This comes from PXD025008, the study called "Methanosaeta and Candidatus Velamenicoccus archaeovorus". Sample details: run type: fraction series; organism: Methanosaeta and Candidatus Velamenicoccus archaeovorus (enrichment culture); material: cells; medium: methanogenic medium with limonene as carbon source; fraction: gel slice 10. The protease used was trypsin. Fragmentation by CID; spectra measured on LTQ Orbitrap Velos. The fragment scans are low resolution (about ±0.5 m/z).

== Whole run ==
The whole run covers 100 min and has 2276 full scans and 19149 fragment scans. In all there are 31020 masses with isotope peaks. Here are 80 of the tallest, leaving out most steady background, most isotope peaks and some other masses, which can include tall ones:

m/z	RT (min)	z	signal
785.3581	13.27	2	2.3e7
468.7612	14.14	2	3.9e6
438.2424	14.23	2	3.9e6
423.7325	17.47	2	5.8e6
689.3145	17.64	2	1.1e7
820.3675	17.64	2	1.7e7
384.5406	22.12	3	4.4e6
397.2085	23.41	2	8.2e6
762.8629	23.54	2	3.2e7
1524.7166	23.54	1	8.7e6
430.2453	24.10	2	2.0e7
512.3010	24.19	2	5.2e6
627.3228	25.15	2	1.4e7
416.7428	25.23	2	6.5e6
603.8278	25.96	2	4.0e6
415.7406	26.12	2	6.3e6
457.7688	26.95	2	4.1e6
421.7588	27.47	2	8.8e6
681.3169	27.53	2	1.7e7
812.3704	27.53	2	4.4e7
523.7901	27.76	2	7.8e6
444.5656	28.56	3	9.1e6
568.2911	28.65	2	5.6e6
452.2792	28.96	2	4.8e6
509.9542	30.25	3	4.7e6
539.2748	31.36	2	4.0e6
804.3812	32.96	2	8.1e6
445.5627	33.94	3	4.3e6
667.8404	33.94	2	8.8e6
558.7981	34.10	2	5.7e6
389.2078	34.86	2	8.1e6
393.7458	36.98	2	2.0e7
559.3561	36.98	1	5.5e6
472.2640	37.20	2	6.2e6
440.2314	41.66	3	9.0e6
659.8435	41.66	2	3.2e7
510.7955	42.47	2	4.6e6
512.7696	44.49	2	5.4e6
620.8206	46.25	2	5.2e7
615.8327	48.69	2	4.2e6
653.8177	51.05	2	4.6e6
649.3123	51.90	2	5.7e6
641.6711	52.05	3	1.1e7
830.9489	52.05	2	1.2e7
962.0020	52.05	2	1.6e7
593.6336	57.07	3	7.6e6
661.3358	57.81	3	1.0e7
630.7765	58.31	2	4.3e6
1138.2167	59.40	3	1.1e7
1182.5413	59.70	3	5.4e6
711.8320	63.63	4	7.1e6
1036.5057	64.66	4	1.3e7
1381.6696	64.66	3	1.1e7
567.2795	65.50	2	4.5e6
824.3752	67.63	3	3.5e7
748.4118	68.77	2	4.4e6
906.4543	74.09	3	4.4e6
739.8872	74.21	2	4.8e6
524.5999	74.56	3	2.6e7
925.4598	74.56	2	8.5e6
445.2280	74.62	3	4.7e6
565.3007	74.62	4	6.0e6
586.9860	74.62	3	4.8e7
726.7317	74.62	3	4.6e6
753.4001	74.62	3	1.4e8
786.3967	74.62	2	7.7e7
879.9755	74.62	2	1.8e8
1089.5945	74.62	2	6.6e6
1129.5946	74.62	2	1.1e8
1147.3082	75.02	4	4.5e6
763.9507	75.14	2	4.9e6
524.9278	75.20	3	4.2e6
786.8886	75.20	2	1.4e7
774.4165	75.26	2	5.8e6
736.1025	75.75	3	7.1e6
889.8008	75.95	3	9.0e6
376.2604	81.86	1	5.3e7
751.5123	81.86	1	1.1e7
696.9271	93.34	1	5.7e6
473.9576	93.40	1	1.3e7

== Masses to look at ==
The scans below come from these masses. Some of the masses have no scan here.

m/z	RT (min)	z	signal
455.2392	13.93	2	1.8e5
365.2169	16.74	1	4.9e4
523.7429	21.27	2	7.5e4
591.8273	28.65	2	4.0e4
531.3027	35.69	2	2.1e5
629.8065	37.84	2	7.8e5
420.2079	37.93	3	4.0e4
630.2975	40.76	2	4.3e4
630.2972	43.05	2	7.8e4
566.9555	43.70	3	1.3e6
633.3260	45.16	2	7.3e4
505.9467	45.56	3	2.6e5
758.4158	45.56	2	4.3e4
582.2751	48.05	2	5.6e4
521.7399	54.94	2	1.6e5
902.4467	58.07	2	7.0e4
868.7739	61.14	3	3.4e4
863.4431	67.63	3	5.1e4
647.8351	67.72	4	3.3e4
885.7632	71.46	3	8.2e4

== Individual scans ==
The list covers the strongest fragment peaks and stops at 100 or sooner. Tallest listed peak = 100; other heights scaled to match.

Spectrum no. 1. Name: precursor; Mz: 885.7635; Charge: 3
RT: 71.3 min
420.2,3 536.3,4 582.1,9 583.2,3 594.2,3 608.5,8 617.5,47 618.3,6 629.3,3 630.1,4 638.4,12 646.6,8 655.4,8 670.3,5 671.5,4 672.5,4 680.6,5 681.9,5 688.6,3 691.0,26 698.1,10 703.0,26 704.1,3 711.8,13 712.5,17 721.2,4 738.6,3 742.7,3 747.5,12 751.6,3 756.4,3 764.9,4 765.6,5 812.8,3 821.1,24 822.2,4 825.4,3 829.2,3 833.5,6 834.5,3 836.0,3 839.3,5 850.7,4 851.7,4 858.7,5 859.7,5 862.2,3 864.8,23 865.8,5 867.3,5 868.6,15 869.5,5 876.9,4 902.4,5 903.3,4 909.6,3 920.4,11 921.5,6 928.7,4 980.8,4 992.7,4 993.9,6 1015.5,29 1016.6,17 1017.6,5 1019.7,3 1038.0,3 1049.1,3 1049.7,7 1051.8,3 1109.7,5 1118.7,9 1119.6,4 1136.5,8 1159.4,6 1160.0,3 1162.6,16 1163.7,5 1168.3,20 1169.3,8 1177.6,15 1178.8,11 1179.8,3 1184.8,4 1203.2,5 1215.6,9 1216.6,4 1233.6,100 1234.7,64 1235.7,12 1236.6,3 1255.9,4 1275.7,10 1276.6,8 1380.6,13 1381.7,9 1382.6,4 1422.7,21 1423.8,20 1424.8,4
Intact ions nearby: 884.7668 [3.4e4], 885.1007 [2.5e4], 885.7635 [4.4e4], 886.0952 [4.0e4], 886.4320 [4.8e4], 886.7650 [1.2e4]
Matched peaks: 420.2: y4 | 670.3: y6 +SY | 833.5: y7 +Y | 920.4: y8 +S | 1136.5: y10 +SE | 1233.6: y11 +P | 617.5: y11^2 | 1380.6: y12 +M(ox) | 691.0: y12^2 | 747.5: y13^2 +L | 821.1: y14^2 +F | 1049.1: y18^2 | 672.5: b6 | 1015.5: b9 +ETI | 1162.6: b10 +F | 582.1: b10^2 | 1275.7: b11 +L | 638.4: b11^2 | 1422.7: b12 +M(ox) | 711.8: b12^2 | 1118.7: b19^2 | 1168.3: b20^2 +V | 655.4: b6-17 | 703.0: b12-18^2 | 868.6: b15^2 or y15-18^2 | 834.5: y7 13C | 921.5: y8 13C | 1016.6: b9 13C | 1163.7: b10 13C | 1234.7: y11 13C | 1276.6: b11 13C | 1381.7: y12 13C | 1423.8: b12 13C
Call: KLDDSIETIFLM(ox)PSESYSYVSSK
Estimated confidence: 0.99
Could also be: none close

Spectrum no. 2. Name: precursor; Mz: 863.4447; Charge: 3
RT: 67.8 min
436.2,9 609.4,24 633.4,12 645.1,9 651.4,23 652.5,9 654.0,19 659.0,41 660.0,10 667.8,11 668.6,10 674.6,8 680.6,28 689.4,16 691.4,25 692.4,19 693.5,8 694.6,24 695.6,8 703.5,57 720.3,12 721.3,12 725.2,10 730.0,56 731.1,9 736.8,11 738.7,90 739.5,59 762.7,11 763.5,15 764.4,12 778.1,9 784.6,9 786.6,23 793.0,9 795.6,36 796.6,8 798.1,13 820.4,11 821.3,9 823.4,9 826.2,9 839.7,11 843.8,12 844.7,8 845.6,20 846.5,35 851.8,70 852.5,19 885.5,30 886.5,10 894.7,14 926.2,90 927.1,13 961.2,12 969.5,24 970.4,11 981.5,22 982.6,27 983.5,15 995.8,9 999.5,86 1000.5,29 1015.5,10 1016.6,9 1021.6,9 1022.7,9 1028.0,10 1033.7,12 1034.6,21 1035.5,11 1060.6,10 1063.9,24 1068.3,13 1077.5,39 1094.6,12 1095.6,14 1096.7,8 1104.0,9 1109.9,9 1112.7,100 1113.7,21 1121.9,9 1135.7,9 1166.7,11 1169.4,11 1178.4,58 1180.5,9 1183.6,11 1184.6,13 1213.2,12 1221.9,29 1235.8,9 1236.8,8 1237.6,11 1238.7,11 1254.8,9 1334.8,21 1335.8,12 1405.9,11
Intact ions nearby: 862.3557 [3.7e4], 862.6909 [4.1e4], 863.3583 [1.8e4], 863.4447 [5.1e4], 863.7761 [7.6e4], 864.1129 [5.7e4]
Matched peaks: 436.2: y4 | 651.4: y6 +SQ | 738.7: y7 +S | 885.5: y8 +F | 999.5: y9 +N | 1183.6: y11 +AL | 1254.8: y12 +A | 1109.9: y21^2 | 784.6: b8 | 1235.8: b12 | 1334.8: b13 +V | 1405.9: b14 +A | 703.5: b14^2 | 795.6: b16^2 +AL | 852.5: b17^2 +N | 926.2: b18^2 +F | 969.5: b19^2 +S | 1077.5: b21^2 +SQ | 1178.4: b23^2 +AM | 1221.9: b24^2 +S | 659.0: b13-18^2 | 730.0: b15-18^2 | 1112.7: y10 or b22^2 | 652.5: y6 13C | 886.5: y8 13C | 1000.5: y9 13C | 1236.8: b12 13C | 1335.8: b13 13C
Call: VLASGNLEHNVTVAALNFSSQAMSK
Estimated confidence: 0.99
Could also be: none close

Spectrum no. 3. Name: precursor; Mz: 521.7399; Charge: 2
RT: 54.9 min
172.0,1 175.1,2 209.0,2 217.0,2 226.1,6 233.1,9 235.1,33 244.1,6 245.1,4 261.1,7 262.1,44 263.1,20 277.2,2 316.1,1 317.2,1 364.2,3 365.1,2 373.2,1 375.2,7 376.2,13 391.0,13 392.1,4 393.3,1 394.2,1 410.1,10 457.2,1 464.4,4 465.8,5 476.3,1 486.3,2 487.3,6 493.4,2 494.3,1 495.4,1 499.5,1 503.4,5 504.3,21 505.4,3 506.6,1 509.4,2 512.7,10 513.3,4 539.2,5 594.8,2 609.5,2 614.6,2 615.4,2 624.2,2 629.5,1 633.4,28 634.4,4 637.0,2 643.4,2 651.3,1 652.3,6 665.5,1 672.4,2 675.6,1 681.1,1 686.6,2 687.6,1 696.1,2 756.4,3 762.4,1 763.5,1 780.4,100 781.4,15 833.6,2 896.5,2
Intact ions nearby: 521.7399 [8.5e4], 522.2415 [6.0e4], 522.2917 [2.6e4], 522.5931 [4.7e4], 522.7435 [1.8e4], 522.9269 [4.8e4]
Matched peaks: 262.1: y2 +DK | 504.3: y4 +IE | 633.4: y5 +E | 780.4: y6 +F | 464.4: y7^2 +F | 263.1: b2 +DF | 410.1: b3 +F | 539.2: b4 +E | 652.3: b5 +I | 244.1: y2-18 | 487.3: y4-17 | 615.4: y5-18 | 235.1: a2 | 391.0: y6^2 or y3 | 512.7: precursor-18^2 | 505.4: y4 13C
Call: DFFEIEDK
Estimated confidence: 0.99
Could also be: none close

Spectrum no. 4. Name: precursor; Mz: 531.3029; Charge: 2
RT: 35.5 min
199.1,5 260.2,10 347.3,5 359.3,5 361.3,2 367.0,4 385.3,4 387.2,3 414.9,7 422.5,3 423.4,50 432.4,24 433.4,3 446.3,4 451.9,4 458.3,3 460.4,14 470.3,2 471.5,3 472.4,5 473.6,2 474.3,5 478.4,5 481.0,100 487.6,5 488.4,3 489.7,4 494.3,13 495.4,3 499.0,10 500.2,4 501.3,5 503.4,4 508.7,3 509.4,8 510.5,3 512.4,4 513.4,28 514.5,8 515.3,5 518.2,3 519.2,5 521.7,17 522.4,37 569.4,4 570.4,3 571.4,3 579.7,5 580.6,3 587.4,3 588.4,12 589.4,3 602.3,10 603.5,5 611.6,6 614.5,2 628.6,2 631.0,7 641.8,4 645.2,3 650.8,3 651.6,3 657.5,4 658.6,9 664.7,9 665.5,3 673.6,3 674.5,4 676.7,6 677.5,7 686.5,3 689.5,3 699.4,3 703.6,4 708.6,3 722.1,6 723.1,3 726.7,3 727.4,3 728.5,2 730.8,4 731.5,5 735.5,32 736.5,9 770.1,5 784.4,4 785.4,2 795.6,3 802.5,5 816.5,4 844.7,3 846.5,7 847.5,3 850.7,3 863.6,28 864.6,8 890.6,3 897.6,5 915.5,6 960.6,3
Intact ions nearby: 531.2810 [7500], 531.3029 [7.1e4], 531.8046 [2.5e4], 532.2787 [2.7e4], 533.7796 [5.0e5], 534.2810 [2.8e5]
Matched peaks: 260.2: y2 +LK | 359.3: y3 +V | 460.4: y4 +T | 588.4: y5 +Q | 735.5: y6 +F | 863.6: y7 +Q | 432.4: y7^2 | 960.6: y8 +P | 481.0: y8^2 | 474.3: b4 | 602.3: b5 +Q | 802.5: b7 +TV | 915.5: b8 +L | 846.5: y7-17 | 423.4: y7-18^2 | 784.4: b7-18 | 897.6: b8-18 | 522.4: precursor-18^2 | 589.4: y5 13C | 603.5: b5 13C | 736.5: y6 13C | 847.5: y7-17 13C | 864.6: y7 13C
Call: TPQFQTVLK
Estimated confidence: 0.99
Could also be: none close

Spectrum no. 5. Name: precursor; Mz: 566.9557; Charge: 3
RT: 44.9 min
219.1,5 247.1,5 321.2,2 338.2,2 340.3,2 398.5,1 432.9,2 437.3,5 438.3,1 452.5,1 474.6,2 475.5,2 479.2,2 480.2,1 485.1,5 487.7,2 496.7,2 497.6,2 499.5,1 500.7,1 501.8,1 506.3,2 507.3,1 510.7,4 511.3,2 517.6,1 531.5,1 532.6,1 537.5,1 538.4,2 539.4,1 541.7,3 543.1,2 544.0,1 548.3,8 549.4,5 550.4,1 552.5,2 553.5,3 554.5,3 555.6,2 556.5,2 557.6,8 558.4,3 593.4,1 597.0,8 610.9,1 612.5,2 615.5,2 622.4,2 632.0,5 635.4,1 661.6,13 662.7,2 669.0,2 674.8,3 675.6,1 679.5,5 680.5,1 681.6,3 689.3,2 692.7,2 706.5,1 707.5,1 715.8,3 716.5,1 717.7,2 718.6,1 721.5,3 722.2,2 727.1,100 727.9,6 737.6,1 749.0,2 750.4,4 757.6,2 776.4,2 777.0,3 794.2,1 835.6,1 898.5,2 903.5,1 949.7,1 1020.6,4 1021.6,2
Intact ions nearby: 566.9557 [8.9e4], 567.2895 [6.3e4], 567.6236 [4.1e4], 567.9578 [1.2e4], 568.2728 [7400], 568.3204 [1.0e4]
Matched peaks: no ion series assigned
Call: not identified

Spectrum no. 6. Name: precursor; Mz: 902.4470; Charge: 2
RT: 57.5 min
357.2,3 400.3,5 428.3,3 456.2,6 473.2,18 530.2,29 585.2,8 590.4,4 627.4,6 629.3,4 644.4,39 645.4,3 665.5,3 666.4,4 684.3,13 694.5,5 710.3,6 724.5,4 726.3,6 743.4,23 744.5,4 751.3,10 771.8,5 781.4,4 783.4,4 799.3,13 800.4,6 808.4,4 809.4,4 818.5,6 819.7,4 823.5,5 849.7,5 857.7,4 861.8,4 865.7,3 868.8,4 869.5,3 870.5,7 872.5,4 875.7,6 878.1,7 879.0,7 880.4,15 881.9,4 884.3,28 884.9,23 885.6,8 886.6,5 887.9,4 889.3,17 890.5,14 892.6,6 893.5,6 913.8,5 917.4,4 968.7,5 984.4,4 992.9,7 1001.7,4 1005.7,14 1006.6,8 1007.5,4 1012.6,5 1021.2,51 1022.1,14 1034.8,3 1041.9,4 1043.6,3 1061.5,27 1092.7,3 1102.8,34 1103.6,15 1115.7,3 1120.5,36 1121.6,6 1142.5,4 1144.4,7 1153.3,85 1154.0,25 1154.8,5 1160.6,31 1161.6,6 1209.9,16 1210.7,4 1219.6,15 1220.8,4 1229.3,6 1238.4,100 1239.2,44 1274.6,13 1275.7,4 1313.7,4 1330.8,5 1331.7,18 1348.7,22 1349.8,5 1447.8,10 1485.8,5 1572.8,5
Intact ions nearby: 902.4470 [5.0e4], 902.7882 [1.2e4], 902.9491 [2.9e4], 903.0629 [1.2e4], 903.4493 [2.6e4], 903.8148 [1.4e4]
Matched peaks: 473.2: y5 | 530.2: y6 +G | 644.4: y7 +N | 743.4: y8 +V | 1005.7: y10 +VY | 1120.5: y11 +D | 1219.6: y12 +V | 1348.7: y13 +E | 1447.8: y14 +V | 809.4: y16^2 +GL | 357.2: b4 | 585.2: b6 +VE | 684.3: b7 +V | 799.3: b8 +D | 1061.5: b10 +VY | 1160.6: b11 +V | 1274.6: b12 +N | 1331.7: b13 +G | 1485.8: b15 +PG | 1572.8: b16 +S | 726.3: y8-17 | 889.3: y9-17 | 781.4: b8-18 | 880.4: b9-18 | 1142.5: b11-18 | 1313.7: b13-18 | 428.3: a5 | 870.5: a9 | 893.5: precursor-18^2 | 645.4: y7 13C | 744.5: y8 13C | 800.4: b8 13C | 1006.6: y10 13C | 1121.6: y11 13C | 1161.6: b11 13C | 1220.8: y12 13C | 1275.7: b12 13C | 1349.8: y13 13C
Call: DAGLVEVDVYVNGPGSGR
Estimated confidence: 0.99
Could also be: none close

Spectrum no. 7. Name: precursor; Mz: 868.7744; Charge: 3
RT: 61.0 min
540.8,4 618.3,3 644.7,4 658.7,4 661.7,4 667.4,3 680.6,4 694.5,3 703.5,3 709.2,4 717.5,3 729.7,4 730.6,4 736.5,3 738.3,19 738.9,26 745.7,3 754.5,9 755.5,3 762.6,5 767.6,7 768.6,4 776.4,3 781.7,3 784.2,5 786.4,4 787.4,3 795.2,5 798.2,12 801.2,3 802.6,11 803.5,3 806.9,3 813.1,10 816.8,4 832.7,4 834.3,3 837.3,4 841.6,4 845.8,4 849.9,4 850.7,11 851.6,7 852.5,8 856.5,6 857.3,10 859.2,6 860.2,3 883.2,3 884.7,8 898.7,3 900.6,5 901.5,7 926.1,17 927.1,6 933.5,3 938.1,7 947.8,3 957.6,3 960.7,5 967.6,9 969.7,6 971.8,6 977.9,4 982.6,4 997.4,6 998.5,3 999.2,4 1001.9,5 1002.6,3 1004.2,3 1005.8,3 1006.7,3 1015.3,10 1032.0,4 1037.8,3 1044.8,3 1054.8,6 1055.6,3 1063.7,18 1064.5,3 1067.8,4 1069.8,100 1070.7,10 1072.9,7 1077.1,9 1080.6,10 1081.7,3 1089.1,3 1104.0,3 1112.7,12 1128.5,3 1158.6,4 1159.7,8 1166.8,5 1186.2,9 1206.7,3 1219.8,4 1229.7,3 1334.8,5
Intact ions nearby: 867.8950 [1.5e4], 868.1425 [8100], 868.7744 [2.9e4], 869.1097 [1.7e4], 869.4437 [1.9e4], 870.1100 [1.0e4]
Compared with scan 2, this peptide measures about 15.99 Da heavier. Recurring here: that scan's b13, b18^2 and b21^2. Shifted by that mass, divided by the ion's charge: scan 2's b23^2 to 1186.2, y6 to 667.4, y7 to 754.5, y8 to 901.5, y9 to 1015.3.
Matched peaks: 667.4: y6 | 754.5: y7 +S | 901.5: y8 +F | 1015.3: y9 +N | 798.2: y23^3 | 1334.8: b13 | 738.9: b15^2 +AA | 926.1: b18^2 +LNF | 1077.1: b21^2 +SSQ | 1112.7: b22^2 +A | 1186.2: b23^2 +M(ox) | 755.5: y7 13C
Call: VLASGNLEHNVTVAALNFSSQAM(ox)SK
Estimated confidence: 0.99
Could also be: none close

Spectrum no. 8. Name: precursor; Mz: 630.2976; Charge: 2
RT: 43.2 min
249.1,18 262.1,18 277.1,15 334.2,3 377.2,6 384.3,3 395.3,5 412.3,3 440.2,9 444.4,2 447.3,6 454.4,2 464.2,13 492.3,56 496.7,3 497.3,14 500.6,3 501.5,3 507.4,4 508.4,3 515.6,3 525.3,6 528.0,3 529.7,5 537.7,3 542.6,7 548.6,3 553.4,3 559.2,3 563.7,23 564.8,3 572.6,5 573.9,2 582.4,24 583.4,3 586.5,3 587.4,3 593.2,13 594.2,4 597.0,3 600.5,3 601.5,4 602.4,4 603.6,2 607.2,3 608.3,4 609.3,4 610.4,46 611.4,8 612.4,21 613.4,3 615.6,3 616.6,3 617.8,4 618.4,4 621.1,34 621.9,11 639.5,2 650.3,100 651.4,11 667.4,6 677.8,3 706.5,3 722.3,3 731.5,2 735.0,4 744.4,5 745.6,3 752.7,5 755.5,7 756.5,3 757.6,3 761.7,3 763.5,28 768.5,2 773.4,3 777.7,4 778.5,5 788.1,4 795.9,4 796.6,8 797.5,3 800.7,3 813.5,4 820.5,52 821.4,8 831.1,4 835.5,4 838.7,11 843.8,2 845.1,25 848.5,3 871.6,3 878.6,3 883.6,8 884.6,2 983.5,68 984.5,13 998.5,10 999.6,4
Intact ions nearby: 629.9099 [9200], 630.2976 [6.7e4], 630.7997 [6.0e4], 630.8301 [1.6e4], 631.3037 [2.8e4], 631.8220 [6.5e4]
Matched peaks: 262.1: y2 +SR | 377.2: y3 +N(deam) | 464.2: y4 +S | 593.2: y5 +E | 650.3: y6 +G | 763.5: y7 +I | 820.5: y8 +G | 983.5: y9 +Y | 492.3: y9^2 | 277.1: b2 +YL | 440.2: b3 +Y | 497.3: b4 +G | 610.4: b5 +I | 667.4: b6 +G | 796.6: b7 +E | 883.6: b8 +S | 998.5: b9 +N(deam) | 778.5: b7-18 | 249.1: a2 | 412.3: a3 | 582.4: a5 | 621.1: precursor-18^2 | 594.2: y5 13C | 611.4: b5 13C | 651.4: y6 13C | 797.5: b7 13C | 821.4: y8 13C | 884.6: b8 13C | 984.5: y9 13C | 999.6: b9 13C
Call: YLYGIGESN(deam)SR
Estimated confidence: 0.99
Could also be: none close

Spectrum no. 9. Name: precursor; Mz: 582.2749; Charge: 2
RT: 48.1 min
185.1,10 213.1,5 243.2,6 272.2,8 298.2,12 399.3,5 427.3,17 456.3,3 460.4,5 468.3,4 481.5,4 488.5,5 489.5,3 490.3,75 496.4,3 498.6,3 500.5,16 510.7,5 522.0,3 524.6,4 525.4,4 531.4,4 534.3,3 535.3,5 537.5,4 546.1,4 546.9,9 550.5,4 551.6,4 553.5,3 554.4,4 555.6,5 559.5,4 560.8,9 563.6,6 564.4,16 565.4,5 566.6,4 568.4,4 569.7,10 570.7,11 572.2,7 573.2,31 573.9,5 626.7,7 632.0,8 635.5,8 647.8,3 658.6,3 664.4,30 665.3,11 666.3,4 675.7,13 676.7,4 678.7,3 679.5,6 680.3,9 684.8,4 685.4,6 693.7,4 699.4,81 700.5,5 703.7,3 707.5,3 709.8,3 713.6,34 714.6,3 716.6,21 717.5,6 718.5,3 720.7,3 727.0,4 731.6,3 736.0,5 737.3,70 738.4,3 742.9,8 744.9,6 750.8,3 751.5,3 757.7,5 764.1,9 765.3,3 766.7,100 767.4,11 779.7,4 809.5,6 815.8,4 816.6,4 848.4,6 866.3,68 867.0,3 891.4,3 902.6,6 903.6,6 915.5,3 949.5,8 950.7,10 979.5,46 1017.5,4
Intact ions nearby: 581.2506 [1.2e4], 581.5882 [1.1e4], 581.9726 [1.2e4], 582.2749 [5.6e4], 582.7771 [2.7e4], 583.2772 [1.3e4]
Matched peaks: no ion series assigned
Call: unidentified

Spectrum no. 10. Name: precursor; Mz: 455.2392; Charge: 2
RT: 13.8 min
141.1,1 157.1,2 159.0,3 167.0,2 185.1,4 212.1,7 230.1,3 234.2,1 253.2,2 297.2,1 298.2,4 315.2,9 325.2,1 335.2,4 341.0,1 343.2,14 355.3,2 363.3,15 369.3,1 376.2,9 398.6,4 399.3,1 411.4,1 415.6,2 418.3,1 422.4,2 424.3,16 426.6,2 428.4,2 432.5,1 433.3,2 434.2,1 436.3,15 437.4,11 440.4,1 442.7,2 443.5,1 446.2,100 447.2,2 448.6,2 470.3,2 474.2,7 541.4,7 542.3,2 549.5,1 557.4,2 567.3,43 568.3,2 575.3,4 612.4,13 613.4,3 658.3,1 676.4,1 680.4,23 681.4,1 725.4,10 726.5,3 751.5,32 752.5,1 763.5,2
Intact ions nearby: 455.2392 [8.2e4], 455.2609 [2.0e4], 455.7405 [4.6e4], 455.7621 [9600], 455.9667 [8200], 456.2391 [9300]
Matched peaks: 335.2: y3 +TSK | 436.3: y4 +T | 567.3: y5 +M | 680.4: y6 +I | 751.5: y7 +A | 376.2: y7^2 | 159.0: b2 +GT | 230.1: b3 +A | 343.2: b4 +I | 474.2: b5 +M | 575.3: b6 +T | 212.1: b3-18 | 315.2: a4 | 446.2: precursor-18^2 | 568.3: y5 13C | 681.4: y6 13C | 752.5: y7 13C
Call: GTAIMTTSK
Estimated confidence: 0.99
Could also be: none close

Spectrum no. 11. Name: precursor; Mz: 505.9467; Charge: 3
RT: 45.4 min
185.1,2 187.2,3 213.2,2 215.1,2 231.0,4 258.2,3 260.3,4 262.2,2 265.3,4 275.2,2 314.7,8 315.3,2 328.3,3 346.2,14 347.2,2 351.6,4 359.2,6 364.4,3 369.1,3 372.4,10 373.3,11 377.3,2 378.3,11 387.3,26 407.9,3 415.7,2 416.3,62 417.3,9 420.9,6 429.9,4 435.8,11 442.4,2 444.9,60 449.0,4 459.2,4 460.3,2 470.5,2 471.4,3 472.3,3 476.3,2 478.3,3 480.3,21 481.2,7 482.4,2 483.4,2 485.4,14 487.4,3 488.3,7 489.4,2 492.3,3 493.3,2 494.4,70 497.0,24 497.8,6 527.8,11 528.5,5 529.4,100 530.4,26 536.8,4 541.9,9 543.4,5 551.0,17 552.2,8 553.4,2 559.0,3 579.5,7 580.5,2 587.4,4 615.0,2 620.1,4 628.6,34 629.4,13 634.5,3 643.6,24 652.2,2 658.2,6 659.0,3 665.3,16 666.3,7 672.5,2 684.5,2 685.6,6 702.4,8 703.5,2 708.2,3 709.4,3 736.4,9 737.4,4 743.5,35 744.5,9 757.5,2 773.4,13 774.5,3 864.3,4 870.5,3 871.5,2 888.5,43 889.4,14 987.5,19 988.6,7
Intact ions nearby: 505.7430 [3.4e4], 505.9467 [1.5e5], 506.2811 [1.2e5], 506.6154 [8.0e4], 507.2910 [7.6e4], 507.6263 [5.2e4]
Matched peaks: 260.3: y2 +IK | 416.3: y4 +GV | 529.4: y5 +I | 628.6: y6 +V | 743.5: y7 +D | 372.4: y7^2 | 407.9: y8^2 +A | 643.6: y12^2 | 359.2: b3 +TEK | 587.4: b5 +LD | 702.4: b6 +D | 773.4: b7 +A | 387.3: b7^2 | 888.5: b8 +D | 444.9: b8^2 | 987.5: b9 +V | 494.4: b9^2 | 551.0: b10^2 +I | 378.3: b7-18^2 | 435.8: b8-18^2 | 485.4: b9-18^2 | 541.9: b10-18^2 | 417.3: y4 13C | 530.4: y5 13C | 629.4: y6 13C | 703.5: b6 13C | 744.5: y7 13C | 774.5: b7 13C | 889.4: b8 13C | 988.6: b9 13C
Call: TEKLDDADVIGVIK
Estimated confidence: 0.99
Could also be: none close

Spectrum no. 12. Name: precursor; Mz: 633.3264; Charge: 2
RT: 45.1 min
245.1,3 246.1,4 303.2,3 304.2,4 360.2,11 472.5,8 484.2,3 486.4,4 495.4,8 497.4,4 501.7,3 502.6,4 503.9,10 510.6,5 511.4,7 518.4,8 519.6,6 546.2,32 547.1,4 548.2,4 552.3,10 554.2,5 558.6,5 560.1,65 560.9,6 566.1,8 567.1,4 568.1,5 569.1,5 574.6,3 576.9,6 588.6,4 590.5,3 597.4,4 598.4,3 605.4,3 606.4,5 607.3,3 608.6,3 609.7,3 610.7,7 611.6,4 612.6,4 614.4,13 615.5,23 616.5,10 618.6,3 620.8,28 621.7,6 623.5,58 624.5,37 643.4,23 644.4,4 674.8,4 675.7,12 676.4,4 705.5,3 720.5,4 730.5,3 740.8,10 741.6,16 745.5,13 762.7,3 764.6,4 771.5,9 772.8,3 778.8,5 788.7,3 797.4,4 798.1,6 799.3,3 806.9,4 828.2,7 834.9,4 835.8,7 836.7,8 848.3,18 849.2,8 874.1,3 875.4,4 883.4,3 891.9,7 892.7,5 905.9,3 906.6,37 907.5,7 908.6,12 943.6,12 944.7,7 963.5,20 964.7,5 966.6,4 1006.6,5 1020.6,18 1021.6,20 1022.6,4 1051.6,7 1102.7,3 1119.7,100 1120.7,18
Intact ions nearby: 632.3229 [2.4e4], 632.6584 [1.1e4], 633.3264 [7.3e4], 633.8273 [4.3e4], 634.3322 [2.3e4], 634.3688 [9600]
Matched peaks: 303.2: y3 +GVQ | 360.2: y4 +G | 546.2: y5 +W | 643.4: y6 +P | 771.5: y7 +Q | 908.6: y8 +H | 1021.6: y9 +I | 245.1: b2 +IM | 495.4: b4 +IH | 623.5: b5 +Q | 720.5: b6 +P | 906.6: b7 +W | 963.5: b8 +G | 1020.6: b9 +G | 1119.7: b10 +V | 605.4: b5-18 | 606.4: b5-17 | 547.1: y5 13C | 644.4: y6 13C | 907.5: b7 13C | 964.7: b8 13C | 1022.6: y9 13C | 1120.7: b10 13C
Call: IMIHQPWGGVQ
Estimated confidence: 0.99
Could also be: none close

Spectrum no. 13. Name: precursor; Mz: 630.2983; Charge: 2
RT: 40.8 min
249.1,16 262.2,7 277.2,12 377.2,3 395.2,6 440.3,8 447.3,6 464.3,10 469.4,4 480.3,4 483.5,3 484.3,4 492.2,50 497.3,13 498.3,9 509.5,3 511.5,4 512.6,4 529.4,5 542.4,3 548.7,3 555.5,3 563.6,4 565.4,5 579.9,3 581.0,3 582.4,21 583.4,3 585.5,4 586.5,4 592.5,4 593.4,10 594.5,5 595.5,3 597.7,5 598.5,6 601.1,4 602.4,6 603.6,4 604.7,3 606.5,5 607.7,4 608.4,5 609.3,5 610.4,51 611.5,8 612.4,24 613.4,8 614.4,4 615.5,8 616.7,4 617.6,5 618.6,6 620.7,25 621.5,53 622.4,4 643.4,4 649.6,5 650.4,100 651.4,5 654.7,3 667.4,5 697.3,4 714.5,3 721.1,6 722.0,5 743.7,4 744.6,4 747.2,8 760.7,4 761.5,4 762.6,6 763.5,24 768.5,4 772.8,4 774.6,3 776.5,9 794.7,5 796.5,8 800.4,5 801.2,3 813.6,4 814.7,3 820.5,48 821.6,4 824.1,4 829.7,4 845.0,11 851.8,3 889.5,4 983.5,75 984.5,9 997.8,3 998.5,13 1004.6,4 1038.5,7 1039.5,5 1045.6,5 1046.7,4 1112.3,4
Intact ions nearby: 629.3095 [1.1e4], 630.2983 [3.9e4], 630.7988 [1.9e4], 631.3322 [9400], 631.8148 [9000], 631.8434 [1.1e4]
Same precursor as scan 8, but 2 min earlier. Recurring here: scan 8's y3, y4, y5, y6, y7, y8, y9 and y9^2.
Matched peaks: 262.2: y2 +SR | 377.2: y3 +N(deam) | 464.3: y4 +S | 593.4: y5 +E | 650.4: y6 +G | 763.5: y7 +I | 820.5: y8 +G | 983.5: y9 +Y | 492.2: y9^2 | 277.2: b2 +YL | 440.3: b3 +Y | 497.3: b4 +G | 610.4: b5 +I | 667.4: b6 +G | 796.5: b7 +E | 998.5: b9 +SN(deam) | 592.5: b5-18 | 249.1: a2 | 582.4: a5 | 621.5: precursor-18^2 | 594.5: y5 13C | 611.5: b5 13C | 651.4: y6 13C | 821.6: y8 13C | 984.5: y9 13C
Call: YLYGIGESN(deam)SR
Estimated confidence: 0.99
Could also be: none close

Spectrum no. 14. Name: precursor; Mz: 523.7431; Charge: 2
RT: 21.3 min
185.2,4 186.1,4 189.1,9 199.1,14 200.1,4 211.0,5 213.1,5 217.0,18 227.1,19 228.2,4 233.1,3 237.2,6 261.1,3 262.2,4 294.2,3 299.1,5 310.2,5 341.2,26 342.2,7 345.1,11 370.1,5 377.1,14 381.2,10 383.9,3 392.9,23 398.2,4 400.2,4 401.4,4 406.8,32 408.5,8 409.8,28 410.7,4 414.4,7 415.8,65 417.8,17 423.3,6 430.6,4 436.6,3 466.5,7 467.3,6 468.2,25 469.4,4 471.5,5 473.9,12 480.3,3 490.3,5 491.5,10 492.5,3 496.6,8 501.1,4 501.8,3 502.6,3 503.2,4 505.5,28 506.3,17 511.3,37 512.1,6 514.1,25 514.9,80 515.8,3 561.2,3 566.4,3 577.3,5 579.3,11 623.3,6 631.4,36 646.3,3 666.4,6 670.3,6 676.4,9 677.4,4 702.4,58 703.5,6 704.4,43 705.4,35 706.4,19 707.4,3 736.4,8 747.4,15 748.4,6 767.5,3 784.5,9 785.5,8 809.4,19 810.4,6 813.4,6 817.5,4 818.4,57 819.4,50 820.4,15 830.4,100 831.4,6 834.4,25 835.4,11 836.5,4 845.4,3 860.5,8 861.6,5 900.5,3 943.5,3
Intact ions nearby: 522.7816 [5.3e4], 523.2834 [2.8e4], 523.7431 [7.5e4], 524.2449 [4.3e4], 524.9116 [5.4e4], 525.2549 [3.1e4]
Matched peaks: 294.2: y2 +FK | 381.2: y3 +S | 468.2: y4 +S | 631.4: y5 +Y | 702.4: y6 +A | 830.4: y7 +Q | 415.8: y7^2 | 217.0: b2 +SE | 345.1: b3 +Q | 579.3: b5 +AY | 666.4: b6 +S | 900.5: b8 +SF | 813.4: y7-17 | 199.1: b2-18 | 398.2: b4-18 | 561.2: b5-18 | 736.4: b7-17 | 189.1: a2 | 514.9: precursor-18^2 | 469.4: y4 13C | 703.5: y6 13C | 831.4: y7 13C
Call: SEQAYSSFK
Estimated confidence: 0.99
Could also be: none close

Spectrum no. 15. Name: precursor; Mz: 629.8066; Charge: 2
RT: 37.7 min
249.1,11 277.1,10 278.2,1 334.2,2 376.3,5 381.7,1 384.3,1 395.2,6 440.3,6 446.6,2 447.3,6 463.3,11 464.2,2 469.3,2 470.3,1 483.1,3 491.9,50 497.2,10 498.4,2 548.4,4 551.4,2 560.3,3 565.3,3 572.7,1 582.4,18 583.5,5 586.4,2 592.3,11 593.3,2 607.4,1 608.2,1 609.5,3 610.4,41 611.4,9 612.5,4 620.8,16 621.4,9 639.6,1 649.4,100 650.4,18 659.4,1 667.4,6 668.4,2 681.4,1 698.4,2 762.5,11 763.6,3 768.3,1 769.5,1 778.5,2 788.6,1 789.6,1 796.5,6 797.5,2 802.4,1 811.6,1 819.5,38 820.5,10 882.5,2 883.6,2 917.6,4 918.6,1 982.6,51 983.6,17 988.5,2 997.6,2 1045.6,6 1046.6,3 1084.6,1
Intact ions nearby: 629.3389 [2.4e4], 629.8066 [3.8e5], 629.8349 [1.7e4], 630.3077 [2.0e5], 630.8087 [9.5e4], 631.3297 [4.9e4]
Compared with scan 8, the neutral mass is about 0.98 Da lighter. The peaks in common include that scan's b2, b3, b4, b5, b6, b7 and y9^2.
Matched peaks: 376.3: y3 +NSR | 463.3: y4 +S | 592.3: y5 +E | 649.4: y6 +G | 762.5: y7 +I | 819.5: y8 +G | 982.6: y9 +Y | 491.9: y9^2 | 548.4: y10^2 +L | 277.1: b2 +YL | 440.3: b3 +Y | 497.2: b4 +G | 610.4: b5 +I | 667.4: b6 +G | 796.5: b7 +E | 778.5: b7-18 | 249.1: a2 | 469.3: a4 | 582.4: a5 | 620.8: precursor-18^2 | 464.2: y4 13C | 498.4: b4 13C | 593.3: y5 13C | 611.4: b5 13C | 650.4: y6 13C | 668.4: b6 13C | 763.6: y7 13C | 797.5: b7 13C | 820.5: y8 13C | 983.6: y9 13C
Call: YLYGIGESNSR
Estimated confidence: 0.99
Could also be: none close

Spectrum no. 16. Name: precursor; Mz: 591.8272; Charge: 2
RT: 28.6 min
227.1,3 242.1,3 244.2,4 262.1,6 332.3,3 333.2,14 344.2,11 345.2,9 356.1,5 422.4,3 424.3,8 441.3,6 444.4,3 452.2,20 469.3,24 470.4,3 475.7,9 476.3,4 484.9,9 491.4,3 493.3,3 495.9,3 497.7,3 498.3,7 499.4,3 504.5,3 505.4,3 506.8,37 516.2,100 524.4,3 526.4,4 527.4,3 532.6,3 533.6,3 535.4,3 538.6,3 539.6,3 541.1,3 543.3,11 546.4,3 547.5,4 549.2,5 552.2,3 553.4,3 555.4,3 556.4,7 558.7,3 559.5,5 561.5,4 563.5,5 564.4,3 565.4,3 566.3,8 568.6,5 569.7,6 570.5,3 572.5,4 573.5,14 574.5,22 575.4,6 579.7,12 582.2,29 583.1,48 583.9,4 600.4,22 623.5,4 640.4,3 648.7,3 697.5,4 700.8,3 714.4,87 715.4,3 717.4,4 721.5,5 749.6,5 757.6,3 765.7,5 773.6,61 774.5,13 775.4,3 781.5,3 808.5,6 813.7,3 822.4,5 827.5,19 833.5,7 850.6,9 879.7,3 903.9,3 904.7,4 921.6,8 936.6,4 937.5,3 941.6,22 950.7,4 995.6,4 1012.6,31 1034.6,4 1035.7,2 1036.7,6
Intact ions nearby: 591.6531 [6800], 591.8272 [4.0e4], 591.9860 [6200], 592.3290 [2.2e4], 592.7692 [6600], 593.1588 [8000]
Matched peaks: 262.1: y2 +DK | 333.2: y3 +A | 543.3: y5 +PI | 600.4: y6 +G | 714.4: y7 +N | 827.5: y8 +I | 941.6: y9 +N | 1012.6: y10 +A | 506.8: y10^2 | 242.1: b3 +AVA | 469.3: b5 +NI | 640.4: b7 +NG | 850.6: b9 +PI | 921.6: b10 +A | 1036.7: b11 +D | 244.2: y2-18 | 995.6: y10-17 | 452.2: b5-17 | 565.4: b6-18 | 566.3: b6-17 | 833.5: b9-17 | 441.3: a5 | 583.1: precursor-18^2 | 470.4: b5 13C | 715.4: y7 13C
Call: AVANINGPIADK
Estimated confidence: 0.99
Could also be: none close

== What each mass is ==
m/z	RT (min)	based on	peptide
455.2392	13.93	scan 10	GTAIMTTSK
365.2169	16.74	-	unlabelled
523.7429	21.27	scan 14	SEQAYSSFK
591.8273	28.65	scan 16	AVANINGPIADK
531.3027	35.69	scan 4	TPQFQTVLK
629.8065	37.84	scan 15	YLYGIGESNSR
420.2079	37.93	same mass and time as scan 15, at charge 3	YLYGIGESNSR
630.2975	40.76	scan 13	YLYGIGESN(deam)SR
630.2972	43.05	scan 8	YLYGIGESN(deam)SR
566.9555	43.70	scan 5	unlabelled
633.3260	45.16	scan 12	IMIHQPWGGVQ
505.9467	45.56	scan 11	TEKLDDADVIGVIK
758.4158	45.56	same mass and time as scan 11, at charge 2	TEKLDDADVIGVIK
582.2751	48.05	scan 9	unlabelled
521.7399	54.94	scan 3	DFFEIEDK
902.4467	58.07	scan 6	DAGLVEVDVYVNGPGSGR
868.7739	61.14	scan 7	VLASGNLEHNVTVAALNFSSQAM(ox)SK
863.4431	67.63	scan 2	VLASGNLEHNVTVAALNFSSQAMSK
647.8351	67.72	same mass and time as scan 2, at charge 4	VLASGNLEHNVTVAALNFSSQAMSK
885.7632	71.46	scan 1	KLDDSIETIFLM(ox)PSESYSYVSSK